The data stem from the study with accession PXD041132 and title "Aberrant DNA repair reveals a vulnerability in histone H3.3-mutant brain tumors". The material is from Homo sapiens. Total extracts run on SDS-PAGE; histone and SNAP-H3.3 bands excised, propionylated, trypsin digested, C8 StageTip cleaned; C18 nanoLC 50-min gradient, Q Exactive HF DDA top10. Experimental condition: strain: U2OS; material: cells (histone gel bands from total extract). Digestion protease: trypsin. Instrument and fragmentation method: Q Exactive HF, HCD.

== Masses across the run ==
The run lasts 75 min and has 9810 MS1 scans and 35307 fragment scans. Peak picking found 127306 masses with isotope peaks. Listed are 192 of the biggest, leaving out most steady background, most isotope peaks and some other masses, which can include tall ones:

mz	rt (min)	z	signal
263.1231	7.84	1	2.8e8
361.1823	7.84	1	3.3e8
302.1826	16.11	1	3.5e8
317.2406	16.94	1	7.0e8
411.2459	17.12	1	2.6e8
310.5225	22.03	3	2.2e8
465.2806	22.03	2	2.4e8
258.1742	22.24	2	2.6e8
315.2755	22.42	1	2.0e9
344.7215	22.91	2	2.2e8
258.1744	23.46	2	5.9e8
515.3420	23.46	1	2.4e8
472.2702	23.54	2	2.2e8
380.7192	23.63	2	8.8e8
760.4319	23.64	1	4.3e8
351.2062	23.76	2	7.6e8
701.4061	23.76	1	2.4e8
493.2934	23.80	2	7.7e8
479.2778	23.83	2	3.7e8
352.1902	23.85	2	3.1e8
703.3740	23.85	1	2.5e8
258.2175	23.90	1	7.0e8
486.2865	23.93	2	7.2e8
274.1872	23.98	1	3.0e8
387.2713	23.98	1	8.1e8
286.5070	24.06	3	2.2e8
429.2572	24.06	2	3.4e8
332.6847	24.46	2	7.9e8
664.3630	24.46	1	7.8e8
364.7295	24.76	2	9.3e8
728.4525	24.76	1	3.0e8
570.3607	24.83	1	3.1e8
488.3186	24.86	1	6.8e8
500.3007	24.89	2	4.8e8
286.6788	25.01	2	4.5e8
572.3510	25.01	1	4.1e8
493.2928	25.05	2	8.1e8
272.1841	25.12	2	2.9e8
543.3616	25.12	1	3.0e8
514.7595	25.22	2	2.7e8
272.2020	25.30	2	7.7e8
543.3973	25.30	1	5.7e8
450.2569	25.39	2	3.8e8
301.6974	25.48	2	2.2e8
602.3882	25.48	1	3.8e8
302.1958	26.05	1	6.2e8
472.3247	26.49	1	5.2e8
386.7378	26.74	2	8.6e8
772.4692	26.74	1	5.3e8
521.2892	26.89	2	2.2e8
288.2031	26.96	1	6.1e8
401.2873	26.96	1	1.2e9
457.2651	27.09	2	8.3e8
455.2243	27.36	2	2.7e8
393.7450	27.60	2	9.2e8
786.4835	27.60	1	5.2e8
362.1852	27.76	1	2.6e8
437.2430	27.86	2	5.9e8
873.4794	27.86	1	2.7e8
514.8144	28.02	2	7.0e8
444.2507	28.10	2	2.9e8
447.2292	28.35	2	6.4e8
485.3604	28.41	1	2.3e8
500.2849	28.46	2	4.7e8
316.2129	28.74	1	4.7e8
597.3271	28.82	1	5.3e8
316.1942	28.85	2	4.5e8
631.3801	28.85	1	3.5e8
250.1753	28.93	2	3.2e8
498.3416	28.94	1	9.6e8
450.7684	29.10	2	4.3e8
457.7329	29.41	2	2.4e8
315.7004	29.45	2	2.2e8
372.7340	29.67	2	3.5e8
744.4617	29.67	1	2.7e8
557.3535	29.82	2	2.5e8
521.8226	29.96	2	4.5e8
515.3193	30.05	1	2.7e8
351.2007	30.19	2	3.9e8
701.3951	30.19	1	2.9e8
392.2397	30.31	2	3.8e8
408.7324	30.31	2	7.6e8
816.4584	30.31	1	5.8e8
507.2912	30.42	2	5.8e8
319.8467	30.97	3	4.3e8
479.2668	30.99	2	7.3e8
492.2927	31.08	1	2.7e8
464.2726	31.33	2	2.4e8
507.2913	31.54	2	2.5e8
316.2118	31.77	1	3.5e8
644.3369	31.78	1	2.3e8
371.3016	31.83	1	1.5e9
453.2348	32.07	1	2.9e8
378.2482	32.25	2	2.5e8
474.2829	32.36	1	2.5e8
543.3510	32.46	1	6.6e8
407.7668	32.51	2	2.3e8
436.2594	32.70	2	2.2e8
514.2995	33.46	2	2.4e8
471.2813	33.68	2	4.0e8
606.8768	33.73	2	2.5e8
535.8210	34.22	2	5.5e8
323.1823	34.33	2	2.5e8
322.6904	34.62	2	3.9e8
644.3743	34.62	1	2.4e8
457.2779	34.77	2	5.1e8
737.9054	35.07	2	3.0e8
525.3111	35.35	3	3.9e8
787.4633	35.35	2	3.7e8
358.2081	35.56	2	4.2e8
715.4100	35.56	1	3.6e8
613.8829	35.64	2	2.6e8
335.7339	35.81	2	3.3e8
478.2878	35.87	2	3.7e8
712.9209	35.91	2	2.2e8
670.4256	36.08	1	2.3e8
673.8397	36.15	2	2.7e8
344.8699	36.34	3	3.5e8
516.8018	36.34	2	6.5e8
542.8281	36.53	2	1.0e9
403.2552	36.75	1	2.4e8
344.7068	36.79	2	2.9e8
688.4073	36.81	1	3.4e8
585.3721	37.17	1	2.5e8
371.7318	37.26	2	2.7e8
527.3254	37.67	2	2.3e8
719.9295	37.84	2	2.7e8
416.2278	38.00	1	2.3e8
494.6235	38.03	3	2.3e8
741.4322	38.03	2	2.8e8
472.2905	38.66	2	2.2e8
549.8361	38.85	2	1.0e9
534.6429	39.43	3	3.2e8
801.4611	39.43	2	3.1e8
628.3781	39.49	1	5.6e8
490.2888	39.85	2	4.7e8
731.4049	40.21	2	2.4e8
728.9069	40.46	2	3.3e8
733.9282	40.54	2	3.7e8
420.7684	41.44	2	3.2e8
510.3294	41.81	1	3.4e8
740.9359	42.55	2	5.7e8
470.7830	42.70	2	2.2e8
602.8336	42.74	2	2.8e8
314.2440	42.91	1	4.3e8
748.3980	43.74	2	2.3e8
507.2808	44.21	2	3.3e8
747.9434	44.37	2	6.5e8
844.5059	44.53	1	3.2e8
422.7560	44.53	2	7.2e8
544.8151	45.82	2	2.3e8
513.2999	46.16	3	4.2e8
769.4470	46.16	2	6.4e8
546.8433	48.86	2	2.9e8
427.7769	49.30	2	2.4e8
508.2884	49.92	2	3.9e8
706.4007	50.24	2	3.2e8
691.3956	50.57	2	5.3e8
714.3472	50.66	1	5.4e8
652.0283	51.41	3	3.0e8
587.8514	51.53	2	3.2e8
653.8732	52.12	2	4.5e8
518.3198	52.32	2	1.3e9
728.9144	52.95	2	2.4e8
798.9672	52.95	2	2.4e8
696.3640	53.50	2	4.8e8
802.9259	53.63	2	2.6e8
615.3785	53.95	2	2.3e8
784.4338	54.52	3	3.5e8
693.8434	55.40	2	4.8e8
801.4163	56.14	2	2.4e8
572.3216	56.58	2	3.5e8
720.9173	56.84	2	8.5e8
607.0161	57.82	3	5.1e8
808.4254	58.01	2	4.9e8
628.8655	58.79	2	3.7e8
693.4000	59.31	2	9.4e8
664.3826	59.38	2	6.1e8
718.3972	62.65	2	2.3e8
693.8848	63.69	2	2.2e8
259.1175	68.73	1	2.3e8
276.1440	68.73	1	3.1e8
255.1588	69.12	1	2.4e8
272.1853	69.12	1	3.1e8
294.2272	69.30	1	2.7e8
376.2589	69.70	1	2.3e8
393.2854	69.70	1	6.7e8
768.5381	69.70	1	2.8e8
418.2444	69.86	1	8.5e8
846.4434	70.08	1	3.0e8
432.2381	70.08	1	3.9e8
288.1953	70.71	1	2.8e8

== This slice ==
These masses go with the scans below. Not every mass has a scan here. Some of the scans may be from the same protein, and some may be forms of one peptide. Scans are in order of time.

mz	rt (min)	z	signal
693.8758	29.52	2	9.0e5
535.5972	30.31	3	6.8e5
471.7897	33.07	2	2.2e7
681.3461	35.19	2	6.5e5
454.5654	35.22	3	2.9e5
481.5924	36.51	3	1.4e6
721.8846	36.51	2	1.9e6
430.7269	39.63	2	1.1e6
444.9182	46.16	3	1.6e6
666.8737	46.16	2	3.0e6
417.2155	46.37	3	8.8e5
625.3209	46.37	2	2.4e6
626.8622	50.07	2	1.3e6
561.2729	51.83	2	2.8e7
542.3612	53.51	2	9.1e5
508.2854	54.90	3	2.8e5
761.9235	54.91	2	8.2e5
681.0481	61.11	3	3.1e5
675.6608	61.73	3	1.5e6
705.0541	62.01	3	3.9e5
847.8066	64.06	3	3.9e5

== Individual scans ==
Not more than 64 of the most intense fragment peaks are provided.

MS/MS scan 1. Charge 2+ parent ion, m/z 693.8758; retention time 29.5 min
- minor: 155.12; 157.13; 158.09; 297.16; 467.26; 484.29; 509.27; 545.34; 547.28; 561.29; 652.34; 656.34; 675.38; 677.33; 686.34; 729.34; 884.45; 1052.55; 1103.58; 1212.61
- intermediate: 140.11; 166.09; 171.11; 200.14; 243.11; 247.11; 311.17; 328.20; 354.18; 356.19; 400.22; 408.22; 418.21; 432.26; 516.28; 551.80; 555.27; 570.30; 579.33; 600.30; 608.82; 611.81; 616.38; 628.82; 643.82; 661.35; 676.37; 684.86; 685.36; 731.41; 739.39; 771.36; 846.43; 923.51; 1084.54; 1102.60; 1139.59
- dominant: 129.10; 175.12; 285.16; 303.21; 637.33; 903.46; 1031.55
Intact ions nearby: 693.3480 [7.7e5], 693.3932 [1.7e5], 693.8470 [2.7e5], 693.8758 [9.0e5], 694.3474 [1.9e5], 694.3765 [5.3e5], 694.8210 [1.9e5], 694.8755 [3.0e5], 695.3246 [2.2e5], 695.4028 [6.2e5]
Top candidate: IGNAKGDDALEKR - fairly high
Peaks accounted for:
y8+ 903.46
y1+ 175.12
y12++ 637.33
y9+ 1031.55
b3+ 285.16
y2+ 303.21
y5+ 616.38
parent-NH3++ 685.36
y6+ 731.41
b4+ 356.19
a4+ 328.20
y11++ 608.82
y10++ 551.80
y9++ 516.28
parent-H2O++ 684.86
y10+ 1102.60
y7+ 846.43
int. AK 200.14
y12-NH3++ 628.82
int. GNA 243.11
y3+ 432.26
y11-NH3++ 600.30
b8+ 771.36
b11+ 1084.54
b2+ 171.11
b5+ 484.29
b7+ 656.34
y1-NH3+ 158.09
b5-NH3+ 467.26
y4+ 545.34

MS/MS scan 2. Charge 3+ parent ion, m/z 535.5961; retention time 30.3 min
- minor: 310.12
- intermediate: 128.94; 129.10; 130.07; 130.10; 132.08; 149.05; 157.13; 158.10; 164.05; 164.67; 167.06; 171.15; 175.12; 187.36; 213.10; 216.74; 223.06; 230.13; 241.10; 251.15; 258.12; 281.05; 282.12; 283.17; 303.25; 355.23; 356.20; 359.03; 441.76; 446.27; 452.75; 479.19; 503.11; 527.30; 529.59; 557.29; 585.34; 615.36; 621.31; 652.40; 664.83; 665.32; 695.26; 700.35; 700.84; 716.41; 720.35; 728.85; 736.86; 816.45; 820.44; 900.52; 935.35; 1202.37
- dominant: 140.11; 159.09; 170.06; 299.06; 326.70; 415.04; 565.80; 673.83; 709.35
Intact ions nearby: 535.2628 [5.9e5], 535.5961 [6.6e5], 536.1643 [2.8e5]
Top candidate: WASEPEHDHRK[+56.0262]R selected as M+1 - fairly high
Peaks accounted for:
y10++ 673.83
y11++ 709.35
Imm-W 159.09
y8++ 565.80
y4++ 326.70
y4+ 652.40
y1+ 175.12
y11-NH3++ 700.84
a2+ 230.13
parent-NH3+++ 529.59
y11-H2O++ 700.35
y6++ 452.75
b2+ 258.12
int. PEHD 479.19
y10-NH3++ 665.32
y10-H2O++ 664.83
y9-H2O++ 621.31

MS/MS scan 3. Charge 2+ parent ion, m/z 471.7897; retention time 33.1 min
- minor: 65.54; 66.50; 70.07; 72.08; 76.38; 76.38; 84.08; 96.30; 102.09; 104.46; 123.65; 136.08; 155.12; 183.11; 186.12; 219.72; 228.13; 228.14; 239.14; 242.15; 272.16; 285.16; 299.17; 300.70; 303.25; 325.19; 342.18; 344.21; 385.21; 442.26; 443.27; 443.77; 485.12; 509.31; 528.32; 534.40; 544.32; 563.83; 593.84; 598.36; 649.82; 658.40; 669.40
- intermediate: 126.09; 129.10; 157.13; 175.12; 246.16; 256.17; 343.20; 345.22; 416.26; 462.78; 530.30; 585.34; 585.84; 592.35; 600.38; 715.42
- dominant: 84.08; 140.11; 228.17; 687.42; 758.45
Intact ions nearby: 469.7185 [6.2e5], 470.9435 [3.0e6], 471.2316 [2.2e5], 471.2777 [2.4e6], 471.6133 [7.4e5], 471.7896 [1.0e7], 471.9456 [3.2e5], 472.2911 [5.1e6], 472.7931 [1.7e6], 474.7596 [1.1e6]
Top candidate: K[+56.0262]ASK[+56.0262]AVAR - fairly high
Peaks accounted for:
y6+ 687.42
a2+ 228.17
y7+ 758.45
b2+ 256.17
a1+ 157.13
y4+ 416.26
y1+ 175.12
y5+ 600.38
b3+ 343.20
y2+ 246.16
y3+ 345.22
parent-H2O++ 462.78
b2-NH3+ 239.14
y6++ 344.21
y6-H2O+ 669.40
int. AVA 242.15
b3-H2O+ 325.19
int. SK[+56.0262] 272.16
y5++ 300.70
y2-H2O+ 228.14
Imm-V 72.08
int. SK[+56.0262]AV 442.26
b5+ 598.36

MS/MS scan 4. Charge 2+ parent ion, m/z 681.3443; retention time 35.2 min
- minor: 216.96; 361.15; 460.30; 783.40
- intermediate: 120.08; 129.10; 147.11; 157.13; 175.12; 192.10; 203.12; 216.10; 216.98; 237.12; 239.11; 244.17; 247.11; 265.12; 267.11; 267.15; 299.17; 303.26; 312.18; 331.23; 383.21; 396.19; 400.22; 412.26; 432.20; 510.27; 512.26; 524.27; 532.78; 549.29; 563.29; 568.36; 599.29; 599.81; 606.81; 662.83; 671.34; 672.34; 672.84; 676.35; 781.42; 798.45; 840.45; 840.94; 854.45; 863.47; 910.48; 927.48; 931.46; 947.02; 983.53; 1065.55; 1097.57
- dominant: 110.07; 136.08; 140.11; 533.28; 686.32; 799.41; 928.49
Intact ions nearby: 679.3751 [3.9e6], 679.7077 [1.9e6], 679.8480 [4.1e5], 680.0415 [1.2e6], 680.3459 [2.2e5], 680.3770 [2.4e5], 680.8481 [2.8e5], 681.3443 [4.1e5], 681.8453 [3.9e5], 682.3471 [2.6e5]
Top candidate: YTNK[+56.0262]ISSEAHR - fairly high
Peaks accounted for:
y6+ 686.32
y7+ 799.41
Imm-H 110.07
Imm-Y 136.08
y1+ 175.12
y9+ 1097.57
b4+ 563.29
int. NK[+56.0262] 299.17
y8+ 983.53
a2+ 237.12
y5+ 599.29
y3+ 383.21
parent-NH3++ 672.84
b2+ 265.12
parent-H2O++ 672.34
int. TNK[+56.0262] 400.22
y9++ 549.29
y10++ 599.81
int. TN 216.10
y2+ 312.18
b2-H2O+ 247.11
y4+ 512.26
int. NK[+56.0262]I 412.26
b3-H2O+ 361.15

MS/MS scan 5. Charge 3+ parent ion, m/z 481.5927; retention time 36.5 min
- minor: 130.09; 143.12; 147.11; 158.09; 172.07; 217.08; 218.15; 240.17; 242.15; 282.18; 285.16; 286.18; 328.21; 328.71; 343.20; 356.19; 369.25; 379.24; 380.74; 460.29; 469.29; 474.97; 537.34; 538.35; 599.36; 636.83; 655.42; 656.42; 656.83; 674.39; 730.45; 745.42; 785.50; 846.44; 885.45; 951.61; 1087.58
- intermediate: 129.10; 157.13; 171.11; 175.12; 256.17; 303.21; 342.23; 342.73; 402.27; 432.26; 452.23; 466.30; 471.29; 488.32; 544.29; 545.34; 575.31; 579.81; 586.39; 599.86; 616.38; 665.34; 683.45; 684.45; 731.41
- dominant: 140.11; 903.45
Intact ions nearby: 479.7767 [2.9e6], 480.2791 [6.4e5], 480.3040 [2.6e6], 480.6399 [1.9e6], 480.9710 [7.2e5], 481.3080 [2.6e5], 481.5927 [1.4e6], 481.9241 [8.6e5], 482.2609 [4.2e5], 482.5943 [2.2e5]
Compared with scan 1, the neutral mass is about 56.02 Da heavier. The peaks in common include that scan's y1+, y2+, y3+, y4+, y5+, y6+, y7+ and y8+. Shifted by that mass, divided by the ion's charge: that scan's y9+ to 1087.58, y9++ to 544.29, y10++ to 579.81, y11++ to 636.83, y12++ to 665.34.
Top candidate: IGNAK[+56.0262]GDDALEKR - fairly high
Peaks accounted for:
y8+ 903.45
y9++ 544.29
y1+ 175.12
y12++ 665.34
y10++ 579.81
y4+ 545.34
y2+ 303.21
y8++ 452.23
b2+ 171.11
y5+ 616.38
y6+ 731.41
y3+ 432.26
y12-NH3++ 656.83
y9+ 1087.58
y5-NH3+ 599.36
y8-H2O+ 885.45
a2+ 143.12
b3+ 285.16
y7+ 846.44
y1-NH3+ 158.09
b4+ 356.19
y11++ 636.83

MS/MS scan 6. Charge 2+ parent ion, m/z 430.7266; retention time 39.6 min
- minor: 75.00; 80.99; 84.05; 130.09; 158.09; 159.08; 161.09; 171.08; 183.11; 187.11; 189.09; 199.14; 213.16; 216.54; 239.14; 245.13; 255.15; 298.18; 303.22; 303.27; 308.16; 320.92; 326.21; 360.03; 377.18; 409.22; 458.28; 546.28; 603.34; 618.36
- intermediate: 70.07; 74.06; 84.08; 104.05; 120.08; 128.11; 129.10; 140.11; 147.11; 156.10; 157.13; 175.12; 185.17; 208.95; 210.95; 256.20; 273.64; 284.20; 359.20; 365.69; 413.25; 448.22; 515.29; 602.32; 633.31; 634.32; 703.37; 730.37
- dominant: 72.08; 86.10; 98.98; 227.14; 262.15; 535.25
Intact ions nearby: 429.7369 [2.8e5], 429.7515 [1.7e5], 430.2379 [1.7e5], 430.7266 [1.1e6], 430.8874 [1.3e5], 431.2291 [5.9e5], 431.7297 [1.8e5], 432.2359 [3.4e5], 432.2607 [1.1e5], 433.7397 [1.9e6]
Top candidate: [+42.0106]-ALVSADSR - high
Peaks accounted for:
Imm-L/I 86.10
y5+ 535.25
y2+ 262.15
Imm-V 72.08
b2+ 227.14
y6+ 634.32
int. LV-CO 185.17
y1+ 175.12
y4+ 448.22
b3+ 326.21
int. LV 213.16
y3+ 377.18
y2-NH3+ 245.13
int. VS 187.11
y1-NH3+ 158.09
a2+ 199.14
int. SA 159.08

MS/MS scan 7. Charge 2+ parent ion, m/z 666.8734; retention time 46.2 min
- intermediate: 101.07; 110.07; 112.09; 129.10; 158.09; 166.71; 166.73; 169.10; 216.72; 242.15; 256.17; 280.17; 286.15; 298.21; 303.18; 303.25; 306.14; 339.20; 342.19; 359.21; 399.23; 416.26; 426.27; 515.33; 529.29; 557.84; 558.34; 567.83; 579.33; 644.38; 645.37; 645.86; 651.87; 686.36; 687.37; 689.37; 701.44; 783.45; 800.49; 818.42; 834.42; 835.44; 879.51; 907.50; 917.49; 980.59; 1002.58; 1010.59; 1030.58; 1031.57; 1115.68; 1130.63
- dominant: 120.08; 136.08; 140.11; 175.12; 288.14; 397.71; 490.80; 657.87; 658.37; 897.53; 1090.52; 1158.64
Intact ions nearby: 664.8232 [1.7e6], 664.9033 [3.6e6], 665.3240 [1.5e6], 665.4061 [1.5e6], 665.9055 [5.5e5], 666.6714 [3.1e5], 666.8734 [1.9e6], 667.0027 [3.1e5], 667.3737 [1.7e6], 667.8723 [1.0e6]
Top candidate: ASFLNREVLQR - high
Peaks accounted for:
y1+ 175.12
Imm-F 120.08
parent-NH3++ 658.37
parent-H2O++ 657.87
b10+ 1158.64
b3-H2O+ 288.14
b9+ 1030.58
Imm-Q 101.07
b8+ 917.49
y5+ 644.38
y8-NH3+ 1010.59
y4+ 515.33
y2-NH3+ 286.15
b7+ 818.42
b3+ 306.14
y2+ 303.18
y3+ 416.26
a10+ 1130.63
y6-NH3+ 783.45
y9-NH3++ 579.33
Imm-R-NH3 112.09
int. LQ 242.15
a9+ 1002.58
b6+ 689.37
y3-NH3+ 399.23
y1-NH3+ 158.09

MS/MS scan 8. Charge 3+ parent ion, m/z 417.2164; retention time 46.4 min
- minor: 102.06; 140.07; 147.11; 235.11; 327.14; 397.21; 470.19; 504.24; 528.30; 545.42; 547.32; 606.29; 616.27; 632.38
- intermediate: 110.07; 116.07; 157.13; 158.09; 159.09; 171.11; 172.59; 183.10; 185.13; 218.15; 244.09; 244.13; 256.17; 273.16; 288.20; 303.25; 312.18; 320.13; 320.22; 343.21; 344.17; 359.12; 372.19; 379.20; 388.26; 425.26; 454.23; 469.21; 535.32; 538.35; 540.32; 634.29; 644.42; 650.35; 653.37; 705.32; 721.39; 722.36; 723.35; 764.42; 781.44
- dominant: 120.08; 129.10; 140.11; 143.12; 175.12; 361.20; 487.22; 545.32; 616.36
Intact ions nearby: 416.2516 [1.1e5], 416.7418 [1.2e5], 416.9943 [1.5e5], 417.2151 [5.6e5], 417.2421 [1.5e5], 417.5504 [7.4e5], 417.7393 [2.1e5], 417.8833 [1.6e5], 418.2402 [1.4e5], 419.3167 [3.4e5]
Top candidate: KDGADFAK[+56.0262]WR - fairly high
Peaks accounted for:
Imm-F 120.08
y3+ 545.32
y2+ 361.20
y1+ 175.12
b5+ 487.22
y4+ 616.36
b6+ 634.29
b4+ 372.19
b5-H2O+ 469.21
y3++ 273.16
y2-NH3+ 344.17
b2+ 244.13
b7+ 705.32
int. DGAD 359.12
y2-NH3++ 172.59
Imm-W 159.09
y1-NH3+ 158.09
int. AK[+56.0262] 256.17
int. DGA 244.09
b6-H2O+ 616.27
b5-H2O++ 235.11
b5-NH3+ 470.19
a6+ 606.29
y3-NH3+ 528.30

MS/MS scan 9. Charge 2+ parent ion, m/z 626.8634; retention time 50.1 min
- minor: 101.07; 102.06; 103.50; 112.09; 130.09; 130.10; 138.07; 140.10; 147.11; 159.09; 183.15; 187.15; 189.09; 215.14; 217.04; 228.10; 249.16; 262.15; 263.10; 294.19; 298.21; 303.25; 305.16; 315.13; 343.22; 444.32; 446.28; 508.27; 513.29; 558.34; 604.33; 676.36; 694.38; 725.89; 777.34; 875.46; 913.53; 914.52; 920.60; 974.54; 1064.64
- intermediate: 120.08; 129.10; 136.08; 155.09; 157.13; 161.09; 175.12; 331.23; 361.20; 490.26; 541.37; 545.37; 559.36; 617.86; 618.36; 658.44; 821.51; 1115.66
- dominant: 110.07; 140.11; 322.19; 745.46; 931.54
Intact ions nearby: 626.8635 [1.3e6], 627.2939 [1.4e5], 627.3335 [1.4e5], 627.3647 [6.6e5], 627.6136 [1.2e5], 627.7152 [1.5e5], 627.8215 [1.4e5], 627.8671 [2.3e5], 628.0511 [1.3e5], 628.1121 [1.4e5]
Top candidate: HK[+56.0262]WSVLK[+56.0262]SR - fairly high
Peaks accounted for:
y7+ 931.54
Imm-H 110.07
b2+ 322.19
y6+ 745.46
y8+ 1115.66
y1+ 175.12
parent-H2O++ 617.86
y4+ 559.36
parent-NH3++ 618.36
b3-H2O+ 490.26
y3+ 446.28
b3+ 508.27
b2-NH3+ 305.16
y8++ 558.34
Imm-W 159.09
int. LK[+56.0262] 298.21
a2+ 294.19
y7-NH3+ 914.52
y7-H2O+ 913.53
y2+ 262.15
b7-NH3+ 974.54
Imm-R-NH3 112.09
b5-H2O+ 676.36
b5+ 694.38

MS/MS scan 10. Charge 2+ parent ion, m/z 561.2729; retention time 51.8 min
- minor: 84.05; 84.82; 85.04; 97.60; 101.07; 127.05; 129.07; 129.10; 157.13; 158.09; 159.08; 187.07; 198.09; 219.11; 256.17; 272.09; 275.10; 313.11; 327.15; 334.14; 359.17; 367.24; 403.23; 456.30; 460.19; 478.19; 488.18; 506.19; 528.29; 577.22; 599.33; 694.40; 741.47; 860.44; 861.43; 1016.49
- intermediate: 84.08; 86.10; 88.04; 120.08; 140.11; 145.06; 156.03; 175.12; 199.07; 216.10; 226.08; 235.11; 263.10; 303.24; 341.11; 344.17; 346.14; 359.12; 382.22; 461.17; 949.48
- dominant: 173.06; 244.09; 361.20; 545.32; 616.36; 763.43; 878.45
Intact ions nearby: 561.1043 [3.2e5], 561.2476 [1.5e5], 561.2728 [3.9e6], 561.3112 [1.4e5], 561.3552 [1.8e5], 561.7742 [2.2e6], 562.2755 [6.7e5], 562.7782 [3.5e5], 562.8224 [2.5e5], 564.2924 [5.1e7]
Against scan 8, the neutral mass is about 128.10 Da lighter. The peaks in common include scan 8's y1+, y2+, y3+ and y4+. Moved by the same mass: scan 8's b4+ to 244.09 (b3+ here), b5+ to 359.12 (b4+ here), b6+ to 506.19 (b5+ here), b7+ to 577.22 (b6+ here).
Top candidate: DGADFAK[+56.0262]WR - fairly high
Peaks accounted for:
y4+ 616.36
b2+ 173.06
y6+ 878.45
y5+ 763.43
y3+ 545.32
y2+ 361.20
b3+ 244.09
y1+ 175.12
b4+ 359.12
Imm-F 120.08
a2+ 145.06
int. DF-CO 235.11
a1+ 88.04
a3+ 216.10
y7+ 949.48
b4-H2O+ 341.11
y2-NH3+ 344.17
y5++ 382.22
int. DF 263.10
b3-H2O+ 226.08
y3-NH3+ 528.29
int. GA-CO 101.07
int. FAK[+56.0262] 403.23
int. GA 129.07
int. ADF 334.14
int. AD 187.07
int. AK[+56.0262] 256.17
b5+ 506.19
a5+ 478.19
y6-H2O+ 860.44
int. AD-CO 159.08
y6-NH3+ 861.43
y1-NH3+ 158.09
b5-H2O+ 488.18
b6+ 577.22
y4-NH3+ 599.33
int. FA 219.11

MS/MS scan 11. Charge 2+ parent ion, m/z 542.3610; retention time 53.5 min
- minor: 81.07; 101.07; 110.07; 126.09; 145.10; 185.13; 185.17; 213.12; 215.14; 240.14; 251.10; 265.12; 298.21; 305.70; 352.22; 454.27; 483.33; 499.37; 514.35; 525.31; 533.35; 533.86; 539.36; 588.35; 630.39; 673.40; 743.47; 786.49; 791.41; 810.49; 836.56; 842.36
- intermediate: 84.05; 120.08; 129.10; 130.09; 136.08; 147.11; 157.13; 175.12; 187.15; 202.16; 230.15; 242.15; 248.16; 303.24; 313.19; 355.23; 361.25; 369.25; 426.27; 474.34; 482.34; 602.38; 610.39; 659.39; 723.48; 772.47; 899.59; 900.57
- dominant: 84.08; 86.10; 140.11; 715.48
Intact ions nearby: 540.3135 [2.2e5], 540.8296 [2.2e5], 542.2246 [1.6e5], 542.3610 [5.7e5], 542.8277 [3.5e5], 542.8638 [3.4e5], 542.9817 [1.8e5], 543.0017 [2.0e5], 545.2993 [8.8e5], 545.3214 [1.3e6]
Top candidate: [+56.0262]-KK[+56.0262]LQLLTK - low; alternatively K[+56.0262]K[+56.0262]LQLLTK - low
Too few site-determining ions to place the modification firmly.
Peaks accounted for, taking the likeliest candidate:
Imm-K-NH3 84.08
Imm-L/I 86.10
y6+ 715.48
y2+ 248.16
y1-H2O+ 129.10
y1+ 147.11
b2+ 369.25
a1+ 157.13
y3+ 361.25
b5+ 723.48
y1-NH3+ 130.09
y7+ 899.59
b4+ 610.39
b3+ 482.34
y4+ 474.34
int. LT-CO 187.15
int. LQ 242.15
y5+ 602.38
y2-H2O+ 230.15
int. K[+56.0262]LQ 426.27
int. LQL 355.23
Imm-Q-NH3 84.05
b1+ 185.13
int. K[+56.0262]L 298.21
Imm-Q 101.07
int. LT 215.14
int. K[+56.0262]LQL 539.36
b6+ 836.56
parent-H2O++ 533.35
b2-NH3+ 352.22
b4++ 305.70

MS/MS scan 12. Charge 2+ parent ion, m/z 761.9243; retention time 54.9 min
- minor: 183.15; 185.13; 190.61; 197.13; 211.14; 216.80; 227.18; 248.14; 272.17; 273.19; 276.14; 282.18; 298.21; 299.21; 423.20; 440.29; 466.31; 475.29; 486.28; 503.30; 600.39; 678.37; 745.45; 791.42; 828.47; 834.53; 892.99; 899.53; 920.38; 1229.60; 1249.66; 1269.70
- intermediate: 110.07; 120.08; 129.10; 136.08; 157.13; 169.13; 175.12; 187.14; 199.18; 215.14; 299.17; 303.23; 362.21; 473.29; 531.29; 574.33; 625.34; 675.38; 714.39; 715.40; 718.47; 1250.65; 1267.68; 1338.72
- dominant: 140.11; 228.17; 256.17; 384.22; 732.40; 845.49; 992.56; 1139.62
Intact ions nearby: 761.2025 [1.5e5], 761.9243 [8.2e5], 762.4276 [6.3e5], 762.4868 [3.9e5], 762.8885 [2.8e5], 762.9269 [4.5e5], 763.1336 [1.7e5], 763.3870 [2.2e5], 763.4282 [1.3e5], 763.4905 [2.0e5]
Top candidate: K[+56.0262]AQFFLGTTNK[+56.0262]R - fairly high
Peaks accounted for:
y6+ 732.40
y8+ 992.56
y7+ 845.49
y9+ 1139.62
b2+ 256.17
a2+ 228.17
b3+ 384.22
y1+ 175.12
y10+ 1267.68
a1+ 157.13
y11+ 1338.72
y4+ 574.33
y5+ 675.38
b4+ 531.29
Imm-F 120.08
y10-NH3+ 1250.65
y10-H2O++ 625.34
y3+ 473.29
y6-H2O+ 714.39
int. NK[+56.0262] 299.17
int. QF 276.14
a4+ 503.30
int. QFF 423.20
b5+ 678.37
int. QF-CO 248.14
y10-H2O+ 1249.66

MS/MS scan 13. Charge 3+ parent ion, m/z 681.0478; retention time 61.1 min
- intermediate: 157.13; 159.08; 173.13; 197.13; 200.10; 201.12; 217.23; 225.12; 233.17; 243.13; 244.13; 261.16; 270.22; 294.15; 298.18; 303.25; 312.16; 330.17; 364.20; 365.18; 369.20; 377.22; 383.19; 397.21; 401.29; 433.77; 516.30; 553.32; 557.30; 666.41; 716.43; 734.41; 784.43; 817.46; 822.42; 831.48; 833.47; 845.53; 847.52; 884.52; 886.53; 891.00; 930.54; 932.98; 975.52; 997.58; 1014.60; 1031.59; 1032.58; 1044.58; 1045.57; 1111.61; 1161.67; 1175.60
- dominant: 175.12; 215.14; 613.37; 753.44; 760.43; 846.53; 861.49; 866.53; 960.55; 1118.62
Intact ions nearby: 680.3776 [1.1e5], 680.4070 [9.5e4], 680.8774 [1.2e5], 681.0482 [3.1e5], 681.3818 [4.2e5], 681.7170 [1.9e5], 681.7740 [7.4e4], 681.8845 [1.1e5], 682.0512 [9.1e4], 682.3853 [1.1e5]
Top candidate: FLDKALELNMLSLK[+56.0262]GHR - fairly high
Peaks accounted for:
y6+ 753.44
y7+ 866.53
int. LE-CO 215.14
y1+ 175.12
y13-H2O++ 760.43
y4+ 553.32
y8+ 997.58
a2+ 233.17
y3+ 369.20
int. LE 243.13
b9+ 1044.58
b7+ 817.46
y5+ 666.41
int. LS-CO 173.13
b8+ 930.54
int. LS 201.12
b10+ 1175.60
y9+ 1111.61
b4-NH3++ 244.13
b2+ 261.16
y14++ 833.47
y6++ 377.22
int. LE-H2O 225.12
y15++ 891.00
y7++ 433.77
b5-H2O+ 557.30

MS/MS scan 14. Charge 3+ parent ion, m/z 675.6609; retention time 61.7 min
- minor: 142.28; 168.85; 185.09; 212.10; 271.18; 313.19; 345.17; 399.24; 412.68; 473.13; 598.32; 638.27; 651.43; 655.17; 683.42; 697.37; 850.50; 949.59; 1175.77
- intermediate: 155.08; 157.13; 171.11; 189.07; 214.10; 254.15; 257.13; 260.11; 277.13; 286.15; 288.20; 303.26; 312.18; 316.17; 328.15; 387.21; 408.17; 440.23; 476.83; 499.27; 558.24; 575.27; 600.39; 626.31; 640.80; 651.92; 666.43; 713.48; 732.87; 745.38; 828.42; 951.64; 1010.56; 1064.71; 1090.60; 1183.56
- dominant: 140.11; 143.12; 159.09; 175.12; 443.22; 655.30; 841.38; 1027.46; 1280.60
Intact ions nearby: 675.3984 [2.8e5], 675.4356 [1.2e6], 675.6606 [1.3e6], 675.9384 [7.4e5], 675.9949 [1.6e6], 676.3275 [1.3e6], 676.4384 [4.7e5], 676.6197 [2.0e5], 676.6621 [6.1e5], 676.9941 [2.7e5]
Top candidate: AVMGAMK[+56.0262]PGVWWPDMHR - fairly high
Peaks accounted for:
y5+ 655.30
y10+ 1280.60
a2+ 143.12
Imm-W 159.09
y7+ 1027.46
y1+ 175.12
y3+ 443.22
y6+ 841.38
b2+ 171.11
int. MGA 260.11
y10++ 640.80
y4+ 558.24
y9+ 1183.56
int. PGV 254.15
y5++ 328.15
int. PG 155.08
int. MK[+56.0262] 316.17
int. PGVWW 626.31
y2+ 312.18
y11++ 732.87
int. PGVW 440.23
int. MG 189.07
int. AMK[+56.0262] 387.21
b7+ 745.38
y5-NH3+ 638.27
y6-NH3++ 412.68

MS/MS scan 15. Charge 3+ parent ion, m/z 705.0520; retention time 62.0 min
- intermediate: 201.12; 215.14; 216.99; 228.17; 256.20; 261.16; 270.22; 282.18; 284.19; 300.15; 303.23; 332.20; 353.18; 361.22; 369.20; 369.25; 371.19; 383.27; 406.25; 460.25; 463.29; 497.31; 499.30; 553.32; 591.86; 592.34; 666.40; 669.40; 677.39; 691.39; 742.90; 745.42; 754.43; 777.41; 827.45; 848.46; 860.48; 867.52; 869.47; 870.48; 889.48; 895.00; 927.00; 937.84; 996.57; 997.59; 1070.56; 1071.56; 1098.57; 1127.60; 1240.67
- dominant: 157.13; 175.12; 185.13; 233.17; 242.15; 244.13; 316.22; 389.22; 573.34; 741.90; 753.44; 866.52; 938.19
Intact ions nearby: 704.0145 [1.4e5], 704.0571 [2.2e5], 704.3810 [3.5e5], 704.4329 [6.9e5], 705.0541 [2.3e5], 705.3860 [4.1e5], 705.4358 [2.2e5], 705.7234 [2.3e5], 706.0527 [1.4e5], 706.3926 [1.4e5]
Against scan 13, the neutral mass is about 72.01 Da heavier. Recurring here: that scan's b2+, y1+, y3+, y4+, y5+, y6+ and y7+. Moved by the same mass, divided by the ion's charge: that scan's y14++ to 869.47, y15++ to 927.00.
Top candidate: FLDK[+56.0262]ALELNM[+15.9949]LSLK[+56.0262]GHR - fairly high
Peaks accounted for:
a2+ 233.17
y6+ 753.44
y1+ 175.12
y12++ 741.90
y7+ 866.52
int. DK[+56.0262]A 371.19
y3+ 369.20
y4+ 553.32
y5+ 666.40
b2+ 261.16
y13++ 777.41
y9+ 1127.60
y14-H2O++ 860.48
y14++ 869.47
y15++ 927.00
y13-CH4SO++ 745.42
y15-CH4SO++ 895.00
int. K[+56.0262]AL 369.25
y10+ 1240.67

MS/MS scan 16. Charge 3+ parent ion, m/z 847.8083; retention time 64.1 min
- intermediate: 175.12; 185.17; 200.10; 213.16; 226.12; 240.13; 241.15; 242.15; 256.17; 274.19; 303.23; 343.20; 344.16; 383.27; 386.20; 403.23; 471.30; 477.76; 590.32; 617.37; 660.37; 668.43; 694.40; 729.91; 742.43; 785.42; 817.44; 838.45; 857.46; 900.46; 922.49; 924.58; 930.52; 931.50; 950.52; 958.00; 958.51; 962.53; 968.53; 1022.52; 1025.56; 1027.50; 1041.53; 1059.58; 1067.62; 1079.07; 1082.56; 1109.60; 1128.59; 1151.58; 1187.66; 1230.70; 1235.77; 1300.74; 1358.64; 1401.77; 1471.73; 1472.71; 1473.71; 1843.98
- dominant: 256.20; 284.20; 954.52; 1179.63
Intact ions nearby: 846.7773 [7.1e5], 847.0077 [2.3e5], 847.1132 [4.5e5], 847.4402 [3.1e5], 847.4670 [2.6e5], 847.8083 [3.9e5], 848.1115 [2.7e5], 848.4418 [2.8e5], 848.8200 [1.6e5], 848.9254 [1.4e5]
Top candidate: K[+56.0262]VVLEAPDETTLKELAETLQQK selected as M+2 - low
Peaks accounted for:
a2+ 256.20
b2+ 284.20
b3+ 383.27
y17++ iso1 958.51
y16++ 922.49
y20++ 1128.59
y17++ 958.00
y10+ 1187.66
y19++ 1079.07
y7+ 817.44
y5+ 617.37
y18++ 1022.52
y9+ 1059.58
y12+ 1401.77
y16+ 1843.98
y3+ 403.23
y8+ 930.52
y3-NH3+ 386.20
y11+ 1300.74

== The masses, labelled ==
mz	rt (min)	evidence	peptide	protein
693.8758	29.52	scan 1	IGNAKGDDALEKR	PSAT1
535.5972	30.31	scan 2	WASEPEHDHRK[+56.0262]R selected as M+1	CYC1
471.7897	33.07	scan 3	K[+56.0262]ASK[+56.0262]AVAR	EIF3G
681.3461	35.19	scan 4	YTNK[+56.0262]ISSEAHR	PEPD
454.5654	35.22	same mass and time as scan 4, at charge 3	YTNK[+56.0262]ISSEAHR	PEPD
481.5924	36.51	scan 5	IGNAK[+56.0262]GDDALEKR	PSAT1
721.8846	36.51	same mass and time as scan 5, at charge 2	IGNAK[+56.0262]GDDALEKR	PSAT1
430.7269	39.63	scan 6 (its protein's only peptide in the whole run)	[+42.0106]-ALVSADSR	SGF29 (rests on one peptide)
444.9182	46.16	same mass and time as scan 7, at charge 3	ASFLNREVLQR	PEPD
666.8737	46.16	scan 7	ASFLNREVLQR	PEPD
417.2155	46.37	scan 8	KDGADFAK[+56.0262]WR	ALDOA (or a close relative)
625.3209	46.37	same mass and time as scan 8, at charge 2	KDGADFAK[+56.0262]WR	ALDOA (or a close relative)
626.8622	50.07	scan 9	HK[+56.0262]WSVLK[+56.0262]SR	CYC1
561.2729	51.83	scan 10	DGADFAK[+56.0262]WR	ALDOA (or a close relative)
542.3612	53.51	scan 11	[+56.0262]-KK[+56.0262]LQLLTK (site uncertain)	AIDA
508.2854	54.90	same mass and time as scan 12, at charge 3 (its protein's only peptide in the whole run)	K[+56.0262]AQFFLGTTNK[+56.0262]R	ARMC1 (rests on one peptide)
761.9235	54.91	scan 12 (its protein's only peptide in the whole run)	K[+56.0262]AQFFLGTTNK[+56.0262]R	ARMC1 (rests on one peptide)
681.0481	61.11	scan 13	FLDKALELNMLSLK[+56.0262]GHR	PSAT1
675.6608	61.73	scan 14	AVMGAMK[+56.0262]PGVWWPDMHR	PEPD
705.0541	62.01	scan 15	FLDK[+56.0262]ALELNM[+15.9949]LSLK[+56.0262]GHR	PSAT1
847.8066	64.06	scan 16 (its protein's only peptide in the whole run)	K[+56.0262]VVLEAPDETTLKELAETLQQK selected as M+2 (only a guess)	PTRHD1, if the peptide is right (rests on one peptide)

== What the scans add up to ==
- Scans 1, 5, 13 and 15: 2 peptides of Phosphoserine aminotransferase (PSAT1, Q9Y617). These scans cover residues 307-336 of its 370 residues.
- Scans 2 and 9: 2 peptides of Cytochrome c1, heme protein, mitochondrial (CYC1, P08574). These scans cover residues 276-287 and 309-317 of its 325 residues.
- Scans 4, 7 and 14: 3 peptides of Xaa-Pro dipeptidase (PEPD, P12955). These scans cover residues 197-207, 315-331 and 432-442 of its 493 residues.
- Scans 8 and 10: 2 peptides of Fructose-bisphosphate aldolase A (ALDOA, P04075). These scans cover residues 140-149 of its 364 residues. Each could also come from a close relative.